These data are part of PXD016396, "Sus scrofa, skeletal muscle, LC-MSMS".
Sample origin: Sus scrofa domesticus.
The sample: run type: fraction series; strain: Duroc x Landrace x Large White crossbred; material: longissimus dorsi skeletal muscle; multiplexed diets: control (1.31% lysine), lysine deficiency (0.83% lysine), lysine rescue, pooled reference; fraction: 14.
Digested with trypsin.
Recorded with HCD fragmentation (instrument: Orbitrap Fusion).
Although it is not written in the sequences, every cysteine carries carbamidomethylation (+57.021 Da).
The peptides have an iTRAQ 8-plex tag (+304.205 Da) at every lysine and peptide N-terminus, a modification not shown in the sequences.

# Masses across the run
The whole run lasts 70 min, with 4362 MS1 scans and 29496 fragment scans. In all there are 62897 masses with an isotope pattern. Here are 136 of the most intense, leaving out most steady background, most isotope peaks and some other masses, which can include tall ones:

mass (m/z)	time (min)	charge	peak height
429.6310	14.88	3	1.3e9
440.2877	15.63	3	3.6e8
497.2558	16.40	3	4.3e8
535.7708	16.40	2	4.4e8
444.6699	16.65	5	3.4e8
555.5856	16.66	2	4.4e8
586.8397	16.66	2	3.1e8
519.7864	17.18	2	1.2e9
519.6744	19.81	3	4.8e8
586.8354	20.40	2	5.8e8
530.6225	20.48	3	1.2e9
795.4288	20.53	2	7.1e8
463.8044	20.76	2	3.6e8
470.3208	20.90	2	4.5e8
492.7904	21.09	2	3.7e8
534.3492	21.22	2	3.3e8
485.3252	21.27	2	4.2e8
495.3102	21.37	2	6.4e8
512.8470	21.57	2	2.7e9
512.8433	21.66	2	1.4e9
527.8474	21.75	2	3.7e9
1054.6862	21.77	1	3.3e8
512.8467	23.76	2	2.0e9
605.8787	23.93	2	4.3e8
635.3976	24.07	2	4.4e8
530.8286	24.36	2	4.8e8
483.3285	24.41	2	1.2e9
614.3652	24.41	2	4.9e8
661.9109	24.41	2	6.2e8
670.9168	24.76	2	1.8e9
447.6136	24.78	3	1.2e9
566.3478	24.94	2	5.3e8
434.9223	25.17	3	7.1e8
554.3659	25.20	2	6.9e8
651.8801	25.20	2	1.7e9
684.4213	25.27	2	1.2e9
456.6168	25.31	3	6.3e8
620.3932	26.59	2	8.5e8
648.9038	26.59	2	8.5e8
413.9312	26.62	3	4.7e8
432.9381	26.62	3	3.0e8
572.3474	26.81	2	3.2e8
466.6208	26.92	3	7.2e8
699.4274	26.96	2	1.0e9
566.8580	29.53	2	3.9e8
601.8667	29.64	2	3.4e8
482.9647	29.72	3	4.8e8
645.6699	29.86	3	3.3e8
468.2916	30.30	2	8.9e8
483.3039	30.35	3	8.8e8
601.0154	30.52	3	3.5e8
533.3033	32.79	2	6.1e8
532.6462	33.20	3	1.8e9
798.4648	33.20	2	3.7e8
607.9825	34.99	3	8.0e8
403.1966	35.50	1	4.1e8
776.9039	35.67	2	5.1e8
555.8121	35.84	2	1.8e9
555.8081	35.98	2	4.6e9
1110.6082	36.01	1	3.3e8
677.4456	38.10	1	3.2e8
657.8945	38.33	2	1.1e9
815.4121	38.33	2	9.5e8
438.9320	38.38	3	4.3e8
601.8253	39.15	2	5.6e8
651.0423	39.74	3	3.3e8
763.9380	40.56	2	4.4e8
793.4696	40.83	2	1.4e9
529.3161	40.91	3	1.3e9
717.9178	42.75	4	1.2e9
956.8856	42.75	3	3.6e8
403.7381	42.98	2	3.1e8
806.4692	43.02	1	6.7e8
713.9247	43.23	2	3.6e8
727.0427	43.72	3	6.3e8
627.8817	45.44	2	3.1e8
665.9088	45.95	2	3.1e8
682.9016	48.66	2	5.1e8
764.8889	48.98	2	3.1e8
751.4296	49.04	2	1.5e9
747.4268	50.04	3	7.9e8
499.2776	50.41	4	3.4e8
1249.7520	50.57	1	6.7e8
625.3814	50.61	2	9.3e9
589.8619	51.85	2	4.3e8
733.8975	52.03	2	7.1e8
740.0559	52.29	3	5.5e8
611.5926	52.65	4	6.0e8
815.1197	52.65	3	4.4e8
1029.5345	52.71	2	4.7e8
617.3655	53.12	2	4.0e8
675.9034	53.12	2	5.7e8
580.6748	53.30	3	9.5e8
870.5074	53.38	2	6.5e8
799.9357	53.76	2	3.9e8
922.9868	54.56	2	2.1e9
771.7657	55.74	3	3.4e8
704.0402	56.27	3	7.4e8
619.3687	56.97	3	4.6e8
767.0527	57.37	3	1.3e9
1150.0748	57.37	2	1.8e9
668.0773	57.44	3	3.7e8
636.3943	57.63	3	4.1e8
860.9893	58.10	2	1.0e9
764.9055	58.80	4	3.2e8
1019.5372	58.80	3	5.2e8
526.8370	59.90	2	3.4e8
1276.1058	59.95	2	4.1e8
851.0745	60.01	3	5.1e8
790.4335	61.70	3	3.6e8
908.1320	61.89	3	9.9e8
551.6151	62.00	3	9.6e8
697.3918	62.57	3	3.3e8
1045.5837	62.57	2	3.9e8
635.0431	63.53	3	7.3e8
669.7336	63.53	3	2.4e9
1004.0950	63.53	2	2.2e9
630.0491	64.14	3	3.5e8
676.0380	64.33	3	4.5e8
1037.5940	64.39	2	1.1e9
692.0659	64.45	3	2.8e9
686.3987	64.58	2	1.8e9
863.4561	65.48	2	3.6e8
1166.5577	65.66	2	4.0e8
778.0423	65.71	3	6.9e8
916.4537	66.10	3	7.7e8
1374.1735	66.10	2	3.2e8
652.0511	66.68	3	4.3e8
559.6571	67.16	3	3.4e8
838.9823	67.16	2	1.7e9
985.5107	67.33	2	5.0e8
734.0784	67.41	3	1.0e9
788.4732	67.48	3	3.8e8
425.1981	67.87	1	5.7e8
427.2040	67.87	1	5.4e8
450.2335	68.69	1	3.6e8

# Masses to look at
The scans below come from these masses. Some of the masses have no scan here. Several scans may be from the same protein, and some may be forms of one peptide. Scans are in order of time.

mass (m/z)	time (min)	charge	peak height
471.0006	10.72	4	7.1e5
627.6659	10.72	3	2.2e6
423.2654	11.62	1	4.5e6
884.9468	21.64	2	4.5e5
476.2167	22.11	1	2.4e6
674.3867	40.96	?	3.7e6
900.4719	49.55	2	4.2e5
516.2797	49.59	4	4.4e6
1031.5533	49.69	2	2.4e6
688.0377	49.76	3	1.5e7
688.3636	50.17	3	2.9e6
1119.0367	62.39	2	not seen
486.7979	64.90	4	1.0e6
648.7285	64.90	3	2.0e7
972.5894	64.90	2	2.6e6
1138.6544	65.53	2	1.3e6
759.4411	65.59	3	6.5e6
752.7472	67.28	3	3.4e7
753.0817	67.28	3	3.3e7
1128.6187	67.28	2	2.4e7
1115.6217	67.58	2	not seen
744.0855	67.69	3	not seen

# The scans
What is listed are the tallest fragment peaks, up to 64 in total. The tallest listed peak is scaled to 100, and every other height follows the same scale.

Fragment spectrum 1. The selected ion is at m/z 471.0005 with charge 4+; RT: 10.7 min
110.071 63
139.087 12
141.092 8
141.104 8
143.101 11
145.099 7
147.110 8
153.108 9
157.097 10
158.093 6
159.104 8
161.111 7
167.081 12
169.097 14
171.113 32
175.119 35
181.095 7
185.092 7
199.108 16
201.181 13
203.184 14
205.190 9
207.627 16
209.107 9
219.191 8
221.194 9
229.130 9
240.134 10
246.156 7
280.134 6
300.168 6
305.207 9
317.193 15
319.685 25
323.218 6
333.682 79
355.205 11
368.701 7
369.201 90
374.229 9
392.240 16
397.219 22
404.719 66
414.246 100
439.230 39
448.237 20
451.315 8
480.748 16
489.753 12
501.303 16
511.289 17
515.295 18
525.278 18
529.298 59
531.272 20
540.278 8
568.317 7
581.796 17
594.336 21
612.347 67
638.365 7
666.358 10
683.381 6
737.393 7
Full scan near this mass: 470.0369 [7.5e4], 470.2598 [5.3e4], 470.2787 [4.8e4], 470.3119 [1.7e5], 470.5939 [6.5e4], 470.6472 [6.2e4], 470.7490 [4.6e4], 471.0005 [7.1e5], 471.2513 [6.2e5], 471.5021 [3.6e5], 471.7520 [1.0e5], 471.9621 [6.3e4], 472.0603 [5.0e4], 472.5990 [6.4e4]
Sequence: SHHAASTTTAPTPAAR
Estimated probability: 99%
Identified fragments: [(110.071, "immonium H"), (158.093, "y1-NH3"), (169.097, "int AP"), (171.113, "int PT-CO"), (175.119, "y1"), (181.095, "int PT-H2O"), (199.108, "int PT"), (207.627, "y4^2"), (229.130, "y2-NH3"), (240.134, "int PAA"), (246.156, "y2"), (300.168, "y3-NH3"), (317.193, "y3"), (333.682, "b3^2"), (369.201, "b4^2"), (392.240, "b1"), (397.219, "y4-NH3"), (404.719, "b5^2"), (414.246, "y4"), (439.230, "b6-H2O^2"), (448.237, "b6^2"), (489.753, "b7-H2O^2"), (501.303, "a2"), (511.289, "b2-H2O"), (515.295, "y5"), (529.298, "b2"), (540.278, "b8-H2O^2"), (594.336, "y6-H2O"), (612.347, "y6"), (638.365, "a3"), (666.358, "b3"), (683.381, "y7"), (737.393, "b4")]

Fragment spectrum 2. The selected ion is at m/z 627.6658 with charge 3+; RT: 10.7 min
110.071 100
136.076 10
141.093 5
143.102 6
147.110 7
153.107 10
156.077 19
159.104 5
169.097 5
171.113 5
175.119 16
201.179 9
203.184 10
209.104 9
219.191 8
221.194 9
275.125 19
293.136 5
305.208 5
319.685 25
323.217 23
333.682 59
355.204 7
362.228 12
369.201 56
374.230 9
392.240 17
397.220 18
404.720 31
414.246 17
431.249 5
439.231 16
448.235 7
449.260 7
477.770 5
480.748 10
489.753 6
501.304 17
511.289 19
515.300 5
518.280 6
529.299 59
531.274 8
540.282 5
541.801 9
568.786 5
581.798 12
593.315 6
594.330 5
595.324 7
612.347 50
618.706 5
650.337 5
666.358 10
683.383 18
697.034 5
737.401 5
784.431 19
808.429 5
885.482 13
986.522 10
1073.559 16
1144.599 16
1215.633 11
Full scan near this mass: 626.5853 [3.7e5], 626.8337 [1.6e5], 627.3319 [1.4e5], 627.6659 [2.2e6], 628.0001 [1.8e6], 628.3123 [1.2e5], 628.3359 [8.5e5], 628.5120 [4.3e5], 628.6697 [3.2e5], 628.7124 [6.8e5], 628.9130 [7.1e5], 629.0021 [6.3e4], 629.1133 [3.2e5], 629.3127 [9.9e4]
The same neutral mass as scan 1, in a different charge state and at about the same time. Shared peaks include scan 1's b4^2, b5^2, b6^2, y1, y4, y5, y6 and y7.
Sequence: SHHAASTTTAPTPAAR
Estimated probability: 99%
Identified fragments: [(110.071, "immonium H"), (169.097, "int AP"), (175.119, "y1"), (209.104, "int HA"), (275.125, "int HH"), (333.682, "b3^2"), (369.201, "b4^2"), (392.240, "b1"), (397.220, "y4-NH3"), (404.720, "b5^2"), (414.246, "y4"), (439.231, "b6-H2O^2"), (448.235, "b6^2"), (489.753, "b7-H2O^2"), (501.304, "a2"), (511.289, "b2-H2O"), (515.300, "y5"), (529.299, "b2"), (540.282, "b8-H2O^2"), (594.330, "y6-H2O"), (595.324, "y6-NH3"), (612.347, "y6"), (666.358, "b3"), (683.383, "y7"), (737.401, "b4"), (784.431, "y8"), (808.429, "b5"), (885.482, "y9"), (986.522, "y10"), (1073.559, "y11"), (1144.599, "y12"), (1215.633, "y13")]

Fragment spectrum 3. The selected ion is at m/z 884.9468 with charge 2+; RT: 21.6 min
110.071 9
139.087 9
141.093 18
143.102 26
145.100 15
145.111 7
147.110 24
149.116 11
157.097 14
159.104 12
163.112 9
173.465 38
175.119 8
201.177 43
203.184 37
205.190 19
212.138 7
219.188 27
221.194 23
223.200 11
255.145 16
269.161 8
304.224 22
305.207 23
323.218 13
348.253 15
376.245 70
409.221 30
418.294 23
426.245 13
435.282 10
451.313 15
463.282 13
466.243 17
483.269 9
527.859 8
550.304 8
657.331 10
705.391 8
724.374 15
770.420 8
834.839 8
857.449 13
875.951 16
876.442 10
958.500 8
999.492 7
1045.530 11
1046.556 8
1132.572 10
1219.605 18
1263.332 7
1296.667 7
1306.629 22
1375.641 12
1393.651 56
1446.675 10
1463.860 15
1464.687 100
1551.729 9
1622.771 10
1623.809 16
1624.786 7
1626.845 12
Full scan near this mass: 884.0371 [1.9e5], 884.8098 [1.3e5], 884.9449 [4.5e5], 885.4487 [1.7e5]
Sequence: ASSSSSTSISSGPGPR
Estimated probability: 99%
Identified fragments: [(175.119, "y1"), (255.145, "y2-NH3"), (348.253, "a1"), (376.245, "b1"), (409.221, "y4-NH3"), (426.245, "y4"), (435.282, "a2"), (463.282, "b2"), (466.243, "y5-NH3"), (483.269, "y5"), (550.304, "b3"), (657.331, "y7"), (724.374, "b5"), (770.420, "y8"), (857.449, "y9"), (875.951, "precursor-H2O^2"), (876.442, "precursor-NH3^2"), (958.500, "y10"), (999.492, "b8"), (1045.530, "y11"), (1132.572, "y12"), (1219.605, "y13"), (1306.629, "y14"), (1375.641, "y15-H2O"), (1393.651, "y15")]

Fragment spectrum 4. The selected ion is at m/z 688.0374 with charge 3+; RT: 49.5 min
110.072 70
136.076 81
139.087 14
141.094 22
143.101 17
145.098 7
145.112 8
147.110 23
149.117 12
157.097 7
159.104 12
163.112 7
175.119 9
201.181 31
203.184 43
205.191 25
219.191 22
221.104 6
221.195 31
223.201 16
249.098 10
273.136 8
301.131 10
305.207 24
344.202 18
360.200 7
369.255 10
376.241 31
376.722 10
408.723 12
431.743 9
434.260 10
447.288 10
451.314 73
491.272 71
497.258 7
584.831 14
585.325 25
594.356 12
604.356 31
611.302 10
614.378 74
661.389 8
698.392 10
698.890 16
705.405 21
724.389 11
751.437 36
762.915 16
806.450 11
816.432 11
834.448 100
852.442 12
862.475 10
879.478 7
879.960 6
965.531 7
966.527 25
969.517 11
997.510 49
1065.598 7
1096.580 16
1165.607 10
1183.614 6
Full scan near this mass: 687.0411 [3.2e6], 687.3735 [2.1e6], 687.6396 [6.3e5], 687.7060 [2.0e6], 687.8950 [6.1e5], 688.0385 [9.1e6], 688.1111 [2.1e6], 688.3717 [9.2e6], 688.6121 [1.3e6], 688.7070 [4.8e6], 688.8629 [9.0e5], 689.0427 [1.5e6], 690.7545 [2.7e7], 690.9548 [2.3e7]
Sequence: ADLTEYVSQHYK
Estimated probability: 99%
Identified fragments: [(110.072, "immonium H"), (136.076, "immonium Y"), (273.136, "int HY-CO"), (301.131, "int HY"), (431.743, "y4-NH3^2"), (451.314, "y1"), (491.272, "b2"), (604.356, "b3"), (614.378, "y2"), (705.405, "b4"), (751.437, "y3"), (806.450, "a5"), (816.432, "b5-H2O"), (834.448, "b5"), (862.475, "y4-NH3"), (966.527, "y5"), (969.517, "a6"), (997.510, "b6"), (1065.598, "y6"), (1096.580, "b7"), (1165.607, "b8-H2O"), (1183.614, "b8")]

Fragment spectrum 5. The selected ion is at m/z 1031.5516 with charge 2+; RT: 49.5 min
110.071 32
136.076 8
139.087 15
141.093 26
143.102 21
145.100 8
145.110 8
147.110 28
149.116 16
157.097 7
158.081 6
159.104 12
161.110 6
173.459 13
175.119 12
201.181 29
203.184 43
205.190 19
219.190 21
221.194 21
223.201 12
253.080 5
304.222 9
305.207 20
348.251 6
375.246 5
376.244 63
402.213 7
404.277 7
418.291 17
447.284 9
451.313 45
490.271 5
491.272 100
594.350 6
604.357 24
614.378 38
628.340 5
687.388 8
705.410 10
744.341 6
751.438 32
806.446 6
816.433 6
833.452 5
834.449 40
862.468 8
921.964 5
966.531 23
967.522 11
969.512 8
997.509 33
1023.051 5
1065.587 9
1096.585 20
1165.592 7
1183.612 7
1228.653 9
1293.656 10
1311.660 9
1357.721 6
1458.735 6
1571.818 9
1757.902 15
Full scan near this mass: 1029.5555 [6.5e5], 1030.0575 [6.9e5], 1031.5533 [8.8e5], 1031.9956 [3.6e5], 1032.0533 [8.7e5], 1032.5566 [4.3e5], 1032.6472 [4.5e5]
Same neutral mass as scan 4, in a different charge state and at about the same time. The peaks in common include scan 4's b6, b7, b8, y1, y2, y3, y5 and y6.
Sequence: ADLTEYVSQHYK
Estimated probability: 99%
Identified fragments: [(110.071, "immonium H"), (136.076, "immonium Y"), (348.251, "a1"), (376.244, "b1"), (451.313, "y1"), (491.272, "b2"), (604.357, "b3"), (614.378, "y2"), (687.388, "b4-H2O"), (705.410, "b4"), (751.438, "y3"), (806.446, "a5"), (816.433, "b5-H2O"), (834.449, "b5"), (862.468, "y4-NH3"), (966.531, "y5"), (969.512, "a6"), (997.509, "b6"), (1023.051, "precursor-NH3^2"), (1065.587, "y6"), (1096.585, "b7"), (1165.592, "b8-H2O"), (1183.612, "b8"), (1228.653, "y7"), (1293.656, "b9-H2O"), (1311.660, "b9"), (1357.721, "y8"), (1458.735, "y9"), (1571.818, "y10")]

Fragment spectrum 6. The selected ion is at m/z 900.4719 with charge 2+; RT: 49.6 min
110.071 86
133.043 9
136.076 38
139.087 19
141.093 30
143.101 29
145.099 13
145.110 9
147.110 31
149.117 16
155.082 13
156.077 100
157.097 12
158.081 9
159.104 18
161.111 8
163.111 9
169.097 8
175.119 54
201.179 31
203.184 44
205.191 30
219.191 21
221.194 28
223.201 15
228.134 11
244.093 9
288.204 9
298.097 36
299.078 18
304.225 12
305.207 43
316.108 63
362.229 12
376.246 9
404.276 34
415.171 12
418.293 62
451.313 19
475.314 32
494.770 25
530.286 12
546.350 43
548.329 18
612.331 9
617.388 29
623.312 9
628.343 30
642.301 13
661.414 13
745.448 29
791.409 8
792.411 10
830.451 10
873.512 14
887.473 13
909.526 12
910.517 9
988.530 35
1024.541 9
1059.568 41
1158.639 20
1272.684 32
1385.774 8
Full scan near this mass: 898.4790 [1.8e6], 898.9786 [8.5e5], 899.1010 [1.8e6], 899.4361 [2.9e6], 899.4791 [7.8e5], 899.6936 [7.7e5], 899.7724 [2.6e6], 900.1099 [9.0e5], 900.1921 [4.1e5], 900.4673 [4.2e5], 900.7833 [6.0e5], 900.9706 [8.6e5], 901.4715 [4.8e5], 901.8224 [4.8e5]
Sequence: LQAQQDAVNIVCH
Estimated probability: 99%
Identified fragments: [(110.071, "immonium H"), (133.043, "immonium C(cam)"), (156.077, "y1"), (298.097, "y2-H2O"), (316.108, "y2"), (415.171, "y3"), (418.293, "b1"), (546.350, "b2"), (617.388, "b3"), (642.301, "y5"), (745.448, "b4"), (873.512, "b5"), (988.530, "b6"), (1059.568, "b7"), (1158.639, "b8"), (1272.684, "b9"), (1385.774, "b10")]

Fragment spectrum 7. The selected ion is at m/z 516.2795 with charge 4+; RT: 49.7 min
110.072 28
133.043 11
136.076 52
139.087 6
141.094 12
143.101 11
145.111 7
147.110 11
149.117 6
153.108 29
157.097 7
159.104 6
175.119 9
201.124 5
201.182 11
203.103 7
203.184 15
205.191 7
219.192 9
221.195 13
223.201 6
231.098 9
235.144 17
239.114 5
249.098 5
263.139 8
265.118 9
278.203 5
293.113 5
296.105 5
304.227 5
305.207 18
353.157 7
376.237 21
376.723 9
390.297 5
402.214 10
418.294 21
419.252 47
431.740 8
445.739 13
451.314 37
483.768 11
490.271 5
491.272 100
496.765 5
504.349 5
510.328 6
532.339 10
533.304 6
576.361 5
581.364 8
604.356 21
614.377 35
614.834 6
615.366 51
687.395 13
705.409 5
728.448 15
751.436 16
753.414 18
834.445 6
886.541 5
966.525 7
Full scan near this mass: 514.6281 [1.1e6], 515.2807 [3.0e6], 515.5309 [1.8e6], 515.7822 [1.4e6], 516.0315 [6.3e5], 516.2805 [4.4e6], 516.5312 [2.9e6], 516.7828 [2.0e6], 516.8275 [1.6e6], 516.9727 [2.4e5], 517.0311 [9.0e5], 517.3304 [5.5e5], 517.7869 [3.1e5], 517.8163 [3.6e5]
Same neutral mass as scan 5, in a different charge state and at about the same time. Recurring here: scan 5's b2, b3, b4, b5, y1, y2, y3 and y5.
Sequence: ADLTEYVSQHYK
Estimated probability: 99%
Identified fragments: [(110.072, "immonium H"), (136.076, "immonium Y"), (353.157, "int SQH"), (431.740, "y4-NH3^2"), (451.314, "y1"), (483.768, "y5^2"), (491.272, "b2"), (533.304, "y6^2"), (576.361, "a3"), (604.356, "b3"), (614.377, "y2"), (614.834, "y7^2"), (687.395, "b4-H2O"), (705.409, "b4"), (751.436, "y3"), (834.445, "b5"), (966.525, "y5")]

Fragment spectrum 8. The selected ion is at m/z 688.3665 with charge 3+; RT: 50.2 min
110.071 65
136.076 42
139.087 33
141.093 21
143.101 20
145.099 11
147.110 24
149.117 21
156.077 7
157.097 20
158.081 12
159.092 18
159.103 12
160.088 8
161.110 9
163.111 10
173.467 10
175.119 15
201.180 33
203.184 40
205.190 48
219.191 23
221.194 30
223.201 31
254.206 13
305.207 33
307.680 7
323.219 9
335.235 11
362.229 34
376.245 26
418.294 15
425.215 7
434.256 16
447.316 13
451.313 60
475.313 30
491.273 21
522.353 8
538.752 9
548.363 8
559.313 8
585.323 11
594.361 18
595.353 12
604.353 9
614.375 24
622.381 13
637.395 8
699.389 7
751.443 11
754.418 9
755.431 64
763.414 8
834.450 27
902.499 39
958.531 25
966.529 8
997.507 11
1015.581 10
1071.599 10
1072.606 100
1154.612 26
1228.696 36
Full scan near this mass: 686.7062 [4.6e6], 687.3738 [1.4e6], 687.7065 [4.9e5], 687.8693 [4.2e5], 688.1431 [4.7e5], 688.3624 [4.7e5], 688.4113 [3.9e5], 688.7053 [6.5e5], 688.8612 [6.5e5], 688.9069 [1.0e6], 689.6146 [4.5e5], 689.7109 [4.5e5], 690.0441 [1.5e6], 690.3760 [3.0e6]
Sequence: ADLTEYVSQHYK via the M+1 peak
Estimated probability: 95%
Identified fragments: [(110.071, "immonium H"), (136.076, "immonium Y"), (376.245, "b1"), (451.313, "y1"), (491.273, "b2"), (604.353, "b3"), (614.375, "y2"), (751.443, "y3"), (834.450, "b5"), (966.529, "y5"), (997.507, "b6")]

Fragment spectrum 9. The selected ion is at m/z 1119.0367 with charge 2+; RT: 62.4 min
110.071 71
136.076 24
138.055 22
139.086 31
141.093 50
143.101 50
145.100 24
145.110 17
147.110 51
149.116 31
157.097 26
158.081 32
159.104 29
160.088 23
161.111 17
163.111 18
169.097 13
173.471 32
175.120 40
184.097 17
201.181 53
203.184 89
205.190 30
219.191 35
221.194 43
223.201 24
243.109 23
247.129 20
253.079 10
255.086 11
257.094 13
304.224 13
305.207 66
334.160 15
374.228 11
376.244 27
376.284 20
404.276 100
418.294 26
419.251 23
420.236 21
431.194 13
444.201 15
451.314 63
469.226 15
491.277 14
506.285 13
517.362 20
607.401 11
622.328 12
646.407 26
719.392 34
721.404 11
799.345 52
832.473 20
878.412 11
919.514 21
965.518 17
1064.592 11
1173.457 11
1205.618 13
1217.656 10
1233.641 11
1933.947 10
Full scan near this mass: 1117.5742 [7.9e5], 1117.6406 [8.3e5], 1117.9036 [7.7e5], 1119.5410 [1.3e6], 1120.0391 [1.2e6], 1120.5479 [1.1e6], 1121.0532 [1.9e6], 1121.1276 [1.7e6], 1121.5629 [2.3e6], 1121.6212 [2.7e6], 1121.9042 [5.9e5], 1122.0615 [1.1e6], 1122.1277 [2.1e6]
Sequence: VLESTMVCVDNSEYMR
Estimated probability: 90%
Identified fragments: [(136.076, "immonium Y"), (175.120, "y1"), (376.284, "a1"), (404.276, "b1"), (469.226, "y3"), (517.362, "b2"), (646.407, "b3"), (799.345, "y6"), (965.518, "b6"), (1064.592, "b7"), (1173.457, "y9")]

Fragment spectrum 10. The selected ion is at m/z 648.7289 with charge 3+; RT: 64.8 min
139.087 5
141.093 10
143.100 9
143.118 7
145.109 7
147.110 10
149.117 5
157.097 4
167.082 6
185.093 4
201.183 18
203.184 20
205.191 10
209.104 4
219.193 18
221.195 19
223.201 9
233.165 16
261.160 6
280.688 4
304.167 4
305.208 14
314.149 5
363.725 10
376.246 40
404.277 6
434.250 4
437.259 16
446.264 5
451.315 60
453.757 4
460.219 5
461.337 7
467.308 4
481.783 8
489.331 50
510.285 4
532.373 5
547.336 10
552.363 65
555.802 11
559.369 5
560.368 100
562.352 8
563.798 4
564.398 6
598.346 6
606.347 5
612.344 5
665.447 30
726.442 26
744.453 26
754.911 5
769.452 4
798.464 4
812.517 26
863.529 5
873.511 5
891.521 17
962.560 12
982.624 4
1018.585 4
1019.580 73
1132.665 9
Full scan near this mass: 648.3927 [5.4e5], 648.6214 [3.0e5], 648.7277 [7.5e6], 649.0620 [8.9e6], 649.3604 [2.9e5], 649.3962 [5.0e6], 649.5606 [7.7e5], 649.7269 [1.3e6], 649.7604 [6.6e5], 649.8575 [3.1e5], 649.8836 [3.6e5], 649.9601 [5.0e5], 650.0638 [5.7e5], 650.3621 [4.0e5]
Sequence: AIAPSFAGIFLTK
Estimated probability: 99%
Identified fragments: [(157.097, "int PS-CO"), (167.082, "int PS-H2O"), (185.093, "int PS"), (233.165, "int IF-CO"), (261.160, "int IF"), (376.246, "b1"), (451.315, "y1"), (460.219, "int PSFAG"), (461.337, "a2"), (489.331, "b2"), (532.373, "a3"), (552.363, "y2"), (560.368, "b3"), (665.447, "y3"), (726.442, "b5-H2O"), (744.453, "b5"), (812.517, "y4"), (863.529, "a6"), (873.511, "b6-H2O"), (891.521, "b6"), (962.560, "b7"), (982.624, "y6"), (1019.580, "b8"), (1132.665, "b9")]

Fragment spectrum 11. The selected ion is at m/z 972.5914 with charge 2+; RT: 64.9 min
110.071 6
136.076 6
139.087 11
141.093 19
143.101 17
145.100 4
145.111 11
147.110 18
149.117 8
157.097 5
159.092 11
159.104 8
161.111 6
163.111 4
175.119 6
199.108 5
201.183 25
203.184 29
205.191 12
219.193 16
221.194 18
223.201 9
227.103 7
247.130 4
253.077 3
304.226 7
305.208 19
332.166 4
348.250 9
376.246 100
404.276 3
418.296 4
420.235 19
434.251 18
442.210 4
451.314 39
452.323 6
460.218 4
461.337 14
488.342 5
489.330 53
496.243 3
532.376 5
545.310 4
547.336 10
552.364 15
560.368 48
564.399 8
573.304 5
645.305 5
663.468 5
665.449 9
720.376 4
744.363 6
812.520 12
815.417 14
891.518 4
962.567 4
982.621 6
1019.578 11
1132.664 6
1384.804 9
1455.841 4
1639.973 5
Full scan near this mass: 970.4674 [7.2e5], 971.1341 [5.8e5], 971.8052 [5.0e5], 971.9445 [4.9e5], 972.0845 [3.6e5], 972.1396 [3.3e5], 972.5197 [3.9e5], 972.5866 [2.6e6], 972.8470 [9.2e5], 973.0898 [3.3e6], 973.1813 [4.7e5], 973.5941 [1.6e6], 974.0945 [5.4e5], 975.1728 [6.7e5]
The same neutral mass as scan 10, in a different charge state and at about the same time. Shared peaks include that scan's b7, b8, b9, y1, y2, y3, y4 and y6.
Sequence: AIAPSFAGIFLTK
Estimated probability: 99%
Identified fragments: [(348.250, "a1"), (376.246, "b1"), (451.314, "y1"), (460.218, "int PSFAG"), (461.337, "a2"), (489.330, "b2"), (532.376, "a3"), (552.364, "y2"), (560.368, "b3"), (573.304, "int PSFAGI"), (665.449, "y3"), (812.520, "y4"), (891.518, "b6"), (962.567, "b7"), (982.621, "y6"), (1019.578, "b8"), (1132.664, "b9"), (1384.804, "y10"), (1455.841, "y11")]

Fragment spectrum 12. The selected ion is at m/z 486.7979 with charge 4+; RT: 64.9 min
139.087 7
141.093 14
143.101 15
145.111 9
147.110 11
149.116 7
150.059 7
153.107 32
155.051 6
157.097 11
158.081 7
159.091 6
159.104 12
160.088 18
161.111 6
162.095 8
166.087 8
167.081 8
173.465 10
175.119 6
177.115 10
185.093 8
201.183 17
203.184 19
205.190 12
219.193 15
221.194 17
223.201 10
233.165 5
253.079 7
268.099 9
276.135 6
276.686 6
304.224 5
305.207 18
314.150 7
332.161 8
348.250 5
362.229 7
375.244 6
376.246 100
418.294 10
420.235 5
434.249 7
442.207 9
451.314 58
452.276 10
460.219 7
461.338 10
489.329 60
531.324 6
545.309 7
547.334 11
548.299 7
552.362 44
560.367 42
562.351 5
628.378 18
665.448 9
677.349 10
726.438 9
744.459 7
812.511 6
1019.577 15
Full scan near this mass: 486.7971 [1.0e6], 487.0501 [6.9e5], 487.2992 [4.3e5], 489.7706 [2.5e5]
The same neutral mass as scan 10, in a different charge state and at about the same time. Recurring here: scan 10's b2, b3, b5, b8, y1, y2, y3 and y4.
Sequence: AIAPSFAGIFLTK
Estimated probability: 99%
Identified fragments: [(276.135, "int FAG"), (276.686, "y2^2"), (348.250, "a1"), (376.246, "b1"), (451.314, "y1"), (460.219, "int PSFAG"), (461.338, "a2"), (489.329, "b2"), (552.362, "y2"), (560.367, "b3"), (665.448, "y3"), (726.438, "b5-H2O"), (744.459, "b5"), (812.511, "y4"), (1019.577, "b8")]

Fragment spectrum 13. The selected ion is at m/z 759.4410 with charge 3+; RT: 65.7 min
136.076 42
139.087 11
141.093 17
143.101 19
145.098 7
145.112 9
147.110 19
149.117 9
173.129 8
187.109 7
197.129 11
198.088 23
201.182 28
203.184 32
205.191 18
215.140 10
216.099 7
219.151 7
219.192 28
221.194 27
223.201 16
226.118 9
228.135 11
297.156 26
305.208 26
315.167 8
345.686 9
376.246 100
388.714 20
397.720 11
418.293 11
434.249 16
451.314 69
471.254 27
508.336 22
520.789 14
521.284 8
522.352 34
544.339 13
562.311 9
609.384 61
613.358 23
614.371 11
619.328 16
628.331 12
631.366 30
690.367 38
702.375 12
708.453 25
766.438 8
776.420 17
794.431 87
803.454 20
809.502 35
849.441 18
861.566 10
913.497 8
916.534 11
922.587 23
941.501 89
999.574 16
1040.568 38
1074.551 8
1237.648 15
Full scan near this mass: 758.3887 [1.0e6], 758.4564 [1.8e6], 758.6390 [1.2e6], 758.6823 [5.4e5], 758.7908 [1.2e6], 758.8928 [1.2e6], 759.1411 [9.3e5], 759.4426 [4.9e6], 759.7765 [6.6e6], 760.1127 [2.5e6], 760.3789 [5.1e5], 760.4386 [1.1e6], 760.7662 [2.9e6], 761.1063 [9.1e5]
Sequence: APASYFVQSVLTVSAK
Estimated probability: 99%
Identified fragments: [(136.076, "immonium Y"), (187.109, "int SV"), (197.129, "int LT-H2O"), (198.088, "int QS-H2O"), (215.140, "int LT"), (216.099, "int QS"), (228.135, "int VQ"), (297.156, "int VQS-H2O"), (315.167, "int VQS"), (376.246, "b1"), (451.314, "y1"), (522.352, "y2"), (544.339, "b3"), (609.384, "y3"), (613.358, "b4-H2O"), (631.366, "b4"), (708.453, "y4"), (766.438, "a5"), (776.420, "b5-H2O"), (794.431, "b5"), (809.502, "y5"), (922.587, "y6"), (941.501, "b6"), (1040.568, "b7"), (1237.648, "b9-H2O")]

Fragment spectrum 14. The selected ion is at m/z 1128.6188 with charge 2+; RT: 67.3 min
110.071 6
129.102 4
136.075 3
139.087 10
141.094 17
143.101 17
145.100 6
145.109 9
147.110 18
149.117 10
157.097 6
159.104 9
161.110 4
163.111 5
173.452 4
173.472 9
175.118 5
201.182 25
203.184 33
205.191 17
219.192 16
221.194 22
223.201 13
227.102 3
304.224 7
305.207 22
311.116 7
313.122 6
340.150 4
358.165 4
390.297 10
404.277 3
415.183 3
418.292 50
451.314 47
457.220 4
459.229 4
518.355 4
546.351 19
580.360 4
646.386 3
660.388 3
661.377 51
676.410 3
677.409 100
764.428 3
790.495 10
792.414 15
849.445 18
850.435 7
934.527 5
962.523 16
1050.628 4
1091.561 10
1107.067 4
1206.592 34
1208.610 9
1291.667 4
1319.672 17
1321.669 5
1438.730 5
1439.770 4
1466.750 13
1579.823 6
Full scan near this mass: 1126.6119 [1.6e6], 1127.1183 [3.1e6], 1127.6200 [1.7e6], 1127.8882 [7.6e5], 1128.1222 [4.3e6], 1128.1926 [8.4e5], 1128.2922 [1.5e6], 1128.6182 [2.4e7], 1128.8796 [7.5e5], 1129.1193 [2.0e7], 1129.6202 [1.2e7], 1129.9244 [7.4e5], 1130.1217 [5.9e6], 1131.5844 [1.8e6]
Sequence: LQDMGLEDLFIPEK
Estimated probability: 99%
Identified fragments: [(227.102, "int PE"), (390.297, "a1"), (415.183, "int GLED"), (418.292, "b1"), (451.314, "y1"), (518.355, "a2"), (546.351, "b2"), (580.360, "y2"), (660.388, "y3-NH3"), (661.377, "b3"), (677.409, "y3"), (790.495, "y4"), (792.414, "b4"), (849.445, "b5"), (934.527, "a6"), (962.523, "b6"), (1050.628, "y6"), (1091.561, "b7"), (1206.592, "b8"), (1319.672, "b9"), (1466.750, "b10"), (1579.823, "b11")]

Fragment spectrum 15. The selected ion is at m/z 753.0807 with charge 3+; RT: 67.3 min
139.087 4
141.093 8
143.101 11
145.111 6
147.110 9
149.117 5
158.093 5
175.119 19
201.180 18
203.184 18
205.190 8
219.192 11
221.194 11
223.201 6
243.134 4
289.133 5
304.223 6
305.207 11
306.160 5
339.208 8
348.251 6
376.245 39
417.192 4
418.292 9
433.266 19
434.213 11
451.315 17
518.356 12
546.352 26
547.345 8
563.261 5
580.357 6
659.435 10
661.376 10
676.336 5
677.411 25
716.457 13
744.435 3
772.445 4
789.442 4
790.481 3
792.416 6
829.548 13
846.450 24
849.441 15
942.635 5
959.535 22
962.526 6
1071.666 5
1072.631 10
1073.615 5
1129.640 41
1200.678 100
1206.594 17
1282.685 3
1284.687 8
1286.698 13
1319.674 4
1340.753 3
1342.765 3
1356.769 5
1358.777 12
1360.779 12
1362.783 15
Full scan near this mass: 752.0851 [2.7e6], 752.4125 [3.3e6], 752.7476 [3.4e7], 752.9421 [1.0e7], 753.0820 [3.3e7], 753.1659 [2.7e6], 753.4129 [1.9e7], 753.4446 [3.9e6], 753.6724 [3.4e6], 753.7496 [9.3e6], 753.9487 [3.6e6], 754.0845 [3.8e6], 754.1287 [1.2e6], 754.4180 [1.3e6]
Sequence: LQDMGLEDLFIPEK via the M+1 peak
Estimated probability: 99%
Identified fragments: [(339.208, "y3^2"), (418.292, "b1"), (451.315, "y1"), (518.356, "a2"), (546.352, "b2"), (580.357, "y2"), (661.376, "b3"), (677.411, "y3"), (790.481, "y4"), (792.416, "b4"), (849.441, "b5"), (962.526, "b6"), (1206.594, "b8"), (1319.674, "b9")]

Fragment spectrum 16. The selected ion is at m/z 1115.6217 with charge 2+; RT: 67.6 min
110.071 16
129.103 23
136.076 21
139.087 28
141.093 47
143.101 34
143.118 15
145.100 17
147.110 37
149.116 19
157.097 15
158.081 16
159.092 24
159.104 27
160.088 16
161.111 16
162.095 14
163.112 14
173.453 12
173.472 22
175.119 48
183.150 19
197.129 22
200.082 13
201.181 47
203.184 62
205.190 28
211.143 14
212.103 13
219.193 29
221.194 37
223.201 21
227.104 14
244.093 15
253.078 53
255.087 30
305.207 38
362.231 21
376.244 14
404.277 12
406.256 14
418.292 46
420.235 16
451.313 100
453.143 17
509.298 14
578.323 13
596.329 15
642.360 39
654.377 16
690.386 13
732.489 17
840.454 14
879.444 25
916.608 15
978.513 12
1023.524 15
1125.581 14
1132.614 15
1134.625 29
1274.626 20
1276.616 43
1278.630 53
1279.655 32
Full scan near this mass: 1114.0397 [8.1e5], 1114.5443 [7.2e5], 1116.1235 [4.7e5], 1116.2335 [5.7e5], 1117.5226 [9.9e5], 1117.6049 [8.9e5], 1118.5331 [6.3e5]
Sequence: GFSPADVFVQWLQK
Estimated probability: 99%
Identified fragments: [(159.092, "immonium W"), (362.231, "b1"), (451.313, "y1"), (509.298, "b2"), (578.323, "b3-H2O"), (596.329, "b3"), (879.444, "b6"), (978.513, "b7"), (1125.581, "b8")]

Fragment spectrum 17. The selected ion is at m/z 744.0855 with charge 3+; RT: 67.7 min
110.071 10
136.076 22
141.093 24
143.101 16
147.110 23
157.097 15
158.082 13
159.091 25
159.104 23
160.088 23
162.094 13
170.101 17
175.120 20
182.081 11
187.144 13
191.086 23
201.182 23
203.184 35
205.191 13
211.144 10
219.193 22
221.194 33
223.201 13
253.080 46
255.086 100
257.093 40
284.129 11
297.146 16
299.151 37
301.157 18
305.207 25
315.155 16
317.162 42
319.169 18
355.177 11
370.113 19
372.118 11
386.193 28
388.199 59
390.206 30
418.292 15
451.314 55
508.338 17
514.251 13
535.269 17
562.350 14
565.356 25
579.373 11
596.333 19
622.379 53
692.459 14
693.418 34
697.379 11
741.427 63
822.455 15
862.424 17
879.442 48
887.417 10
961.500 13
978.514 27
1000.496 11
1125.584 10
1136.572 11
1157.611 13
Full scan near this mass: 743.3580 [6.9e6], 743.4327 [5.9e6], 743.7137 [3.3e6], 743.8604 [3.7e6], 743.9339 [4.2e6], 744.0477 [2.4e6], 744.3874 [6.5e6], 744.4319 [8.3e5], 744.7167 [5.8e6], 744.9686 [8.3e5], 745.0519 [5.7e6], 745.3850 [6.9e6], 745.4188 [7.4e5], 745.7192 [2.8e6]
Same neutral mass as scan 16, at another charge and at about the same time. The peaks in common include that scan's b3, b6, b7, b8 and y1.
Sequence: GFSPADVFVQWLQK
Estimated probability: 90%
Identified fragments: [(159.091, "immonium W"), (451.314, "y1"), (562.350, "y2-NH3"), (579.373, "y2"), (596.333, "b3"), (692.459, "y3"), (879.442, "b6"), (978.514, "b7"), (1125.584, "b8")]

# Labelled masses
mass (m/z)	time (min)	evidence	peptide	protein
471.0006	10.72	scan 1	SHHAASTTTAPTPAAR	HUWE1
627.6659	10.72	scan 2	SHHAASTTTAPTPAAR	HUWE1
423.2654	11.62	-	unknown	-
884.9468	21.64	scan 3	ASSSSSTSISSGPGPR	HUWE1
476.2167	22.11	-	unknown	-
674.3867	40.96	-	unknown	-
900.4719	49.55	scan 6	LQAQQDAVNIVCH	PSMD4
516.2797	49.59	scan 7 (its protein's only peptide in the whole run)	ADLTEYVSQHYK	UQCRC1 (rests on one peptide)
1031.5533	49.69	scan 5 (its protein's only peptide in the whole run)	ADLTEYVSQHYK	UQCRC1 (rests on one peptide)
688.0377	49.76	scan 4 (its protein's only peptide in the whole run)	ADLTEYVSQHYK	UQCRC1 (rests on one peptide)
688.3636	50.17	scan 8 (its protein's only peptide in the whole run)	ADLTEYVSQHYK via the M+1 peak	UQCRC1 (rests on one peptide)
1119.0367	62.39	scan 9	VLESTMVCVDNSEYMR	PSMD4
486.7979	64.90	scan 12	AIAPSFAGIFLTK	Ig mu chain C region (A0A8D0WBN2)
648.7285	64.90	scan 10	AIAPSFAGIFLTK	Ig mu chain C region (A0A8D0WBN2)
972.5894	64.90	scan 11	AIAPSFAGIFLTK	Ig mu chain C region (A0A8D0WBN2)
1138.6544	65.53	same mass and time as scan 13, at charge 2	APASYFVQSVLTVSAK	Ig mu chain C region (A0A8D0WBN2)
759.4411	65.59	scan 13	APASYFVQSVLTVSAK	Ig mu chain C region (A0A8D0WBN2)
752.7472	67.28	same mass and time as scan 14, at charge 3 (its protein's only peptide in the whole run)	LQDMGLEDLFIPEK	Antithrombin-III (Q7M364) (rests on one peptide)
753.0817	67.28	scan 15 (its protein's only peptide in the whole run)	LQDMGLEDLFIPEK via the M+1 peak	Antithrombin-III (Q7M364) (rests on one peptide)
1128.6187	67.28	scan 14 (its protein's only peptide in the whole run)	LQDMGLEDLFIPEK	Antithrombin-III (Q7M364) (rests on one peptide)
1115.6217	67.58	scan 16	GFSPADVFVQWLQK	Ig mu chain C region (A0A8D0WBN2)
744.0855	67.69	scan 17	GFSPADVFVQWLQK	Ig mu chain C region (A0A8D0WBN2)

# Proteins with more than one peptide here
- Scans 1, 2 and 3: 2 peptides of E3 ubiquitin-protein ligase HUWE1 (HUWE1, A0A4X1V1Y8). These scans cover residues 522-537 and 1125-1140 of its 4415 residues.
- Scans 6 and 9: 2 peptides of 26S proteasome non-ATPase regulatory subunit 4 (PSMD4, A0A8D1Q155). These scans cover residues 2-17 and 26-38 of its 380 residues.
- Scans 10, 11, 12, 13, 16 and 17: 3 peptides of Ig mu chain C region (A0A8D0WBN2). These scans cover residues 412-424, 541-554 and 576-591 of its 662 residues.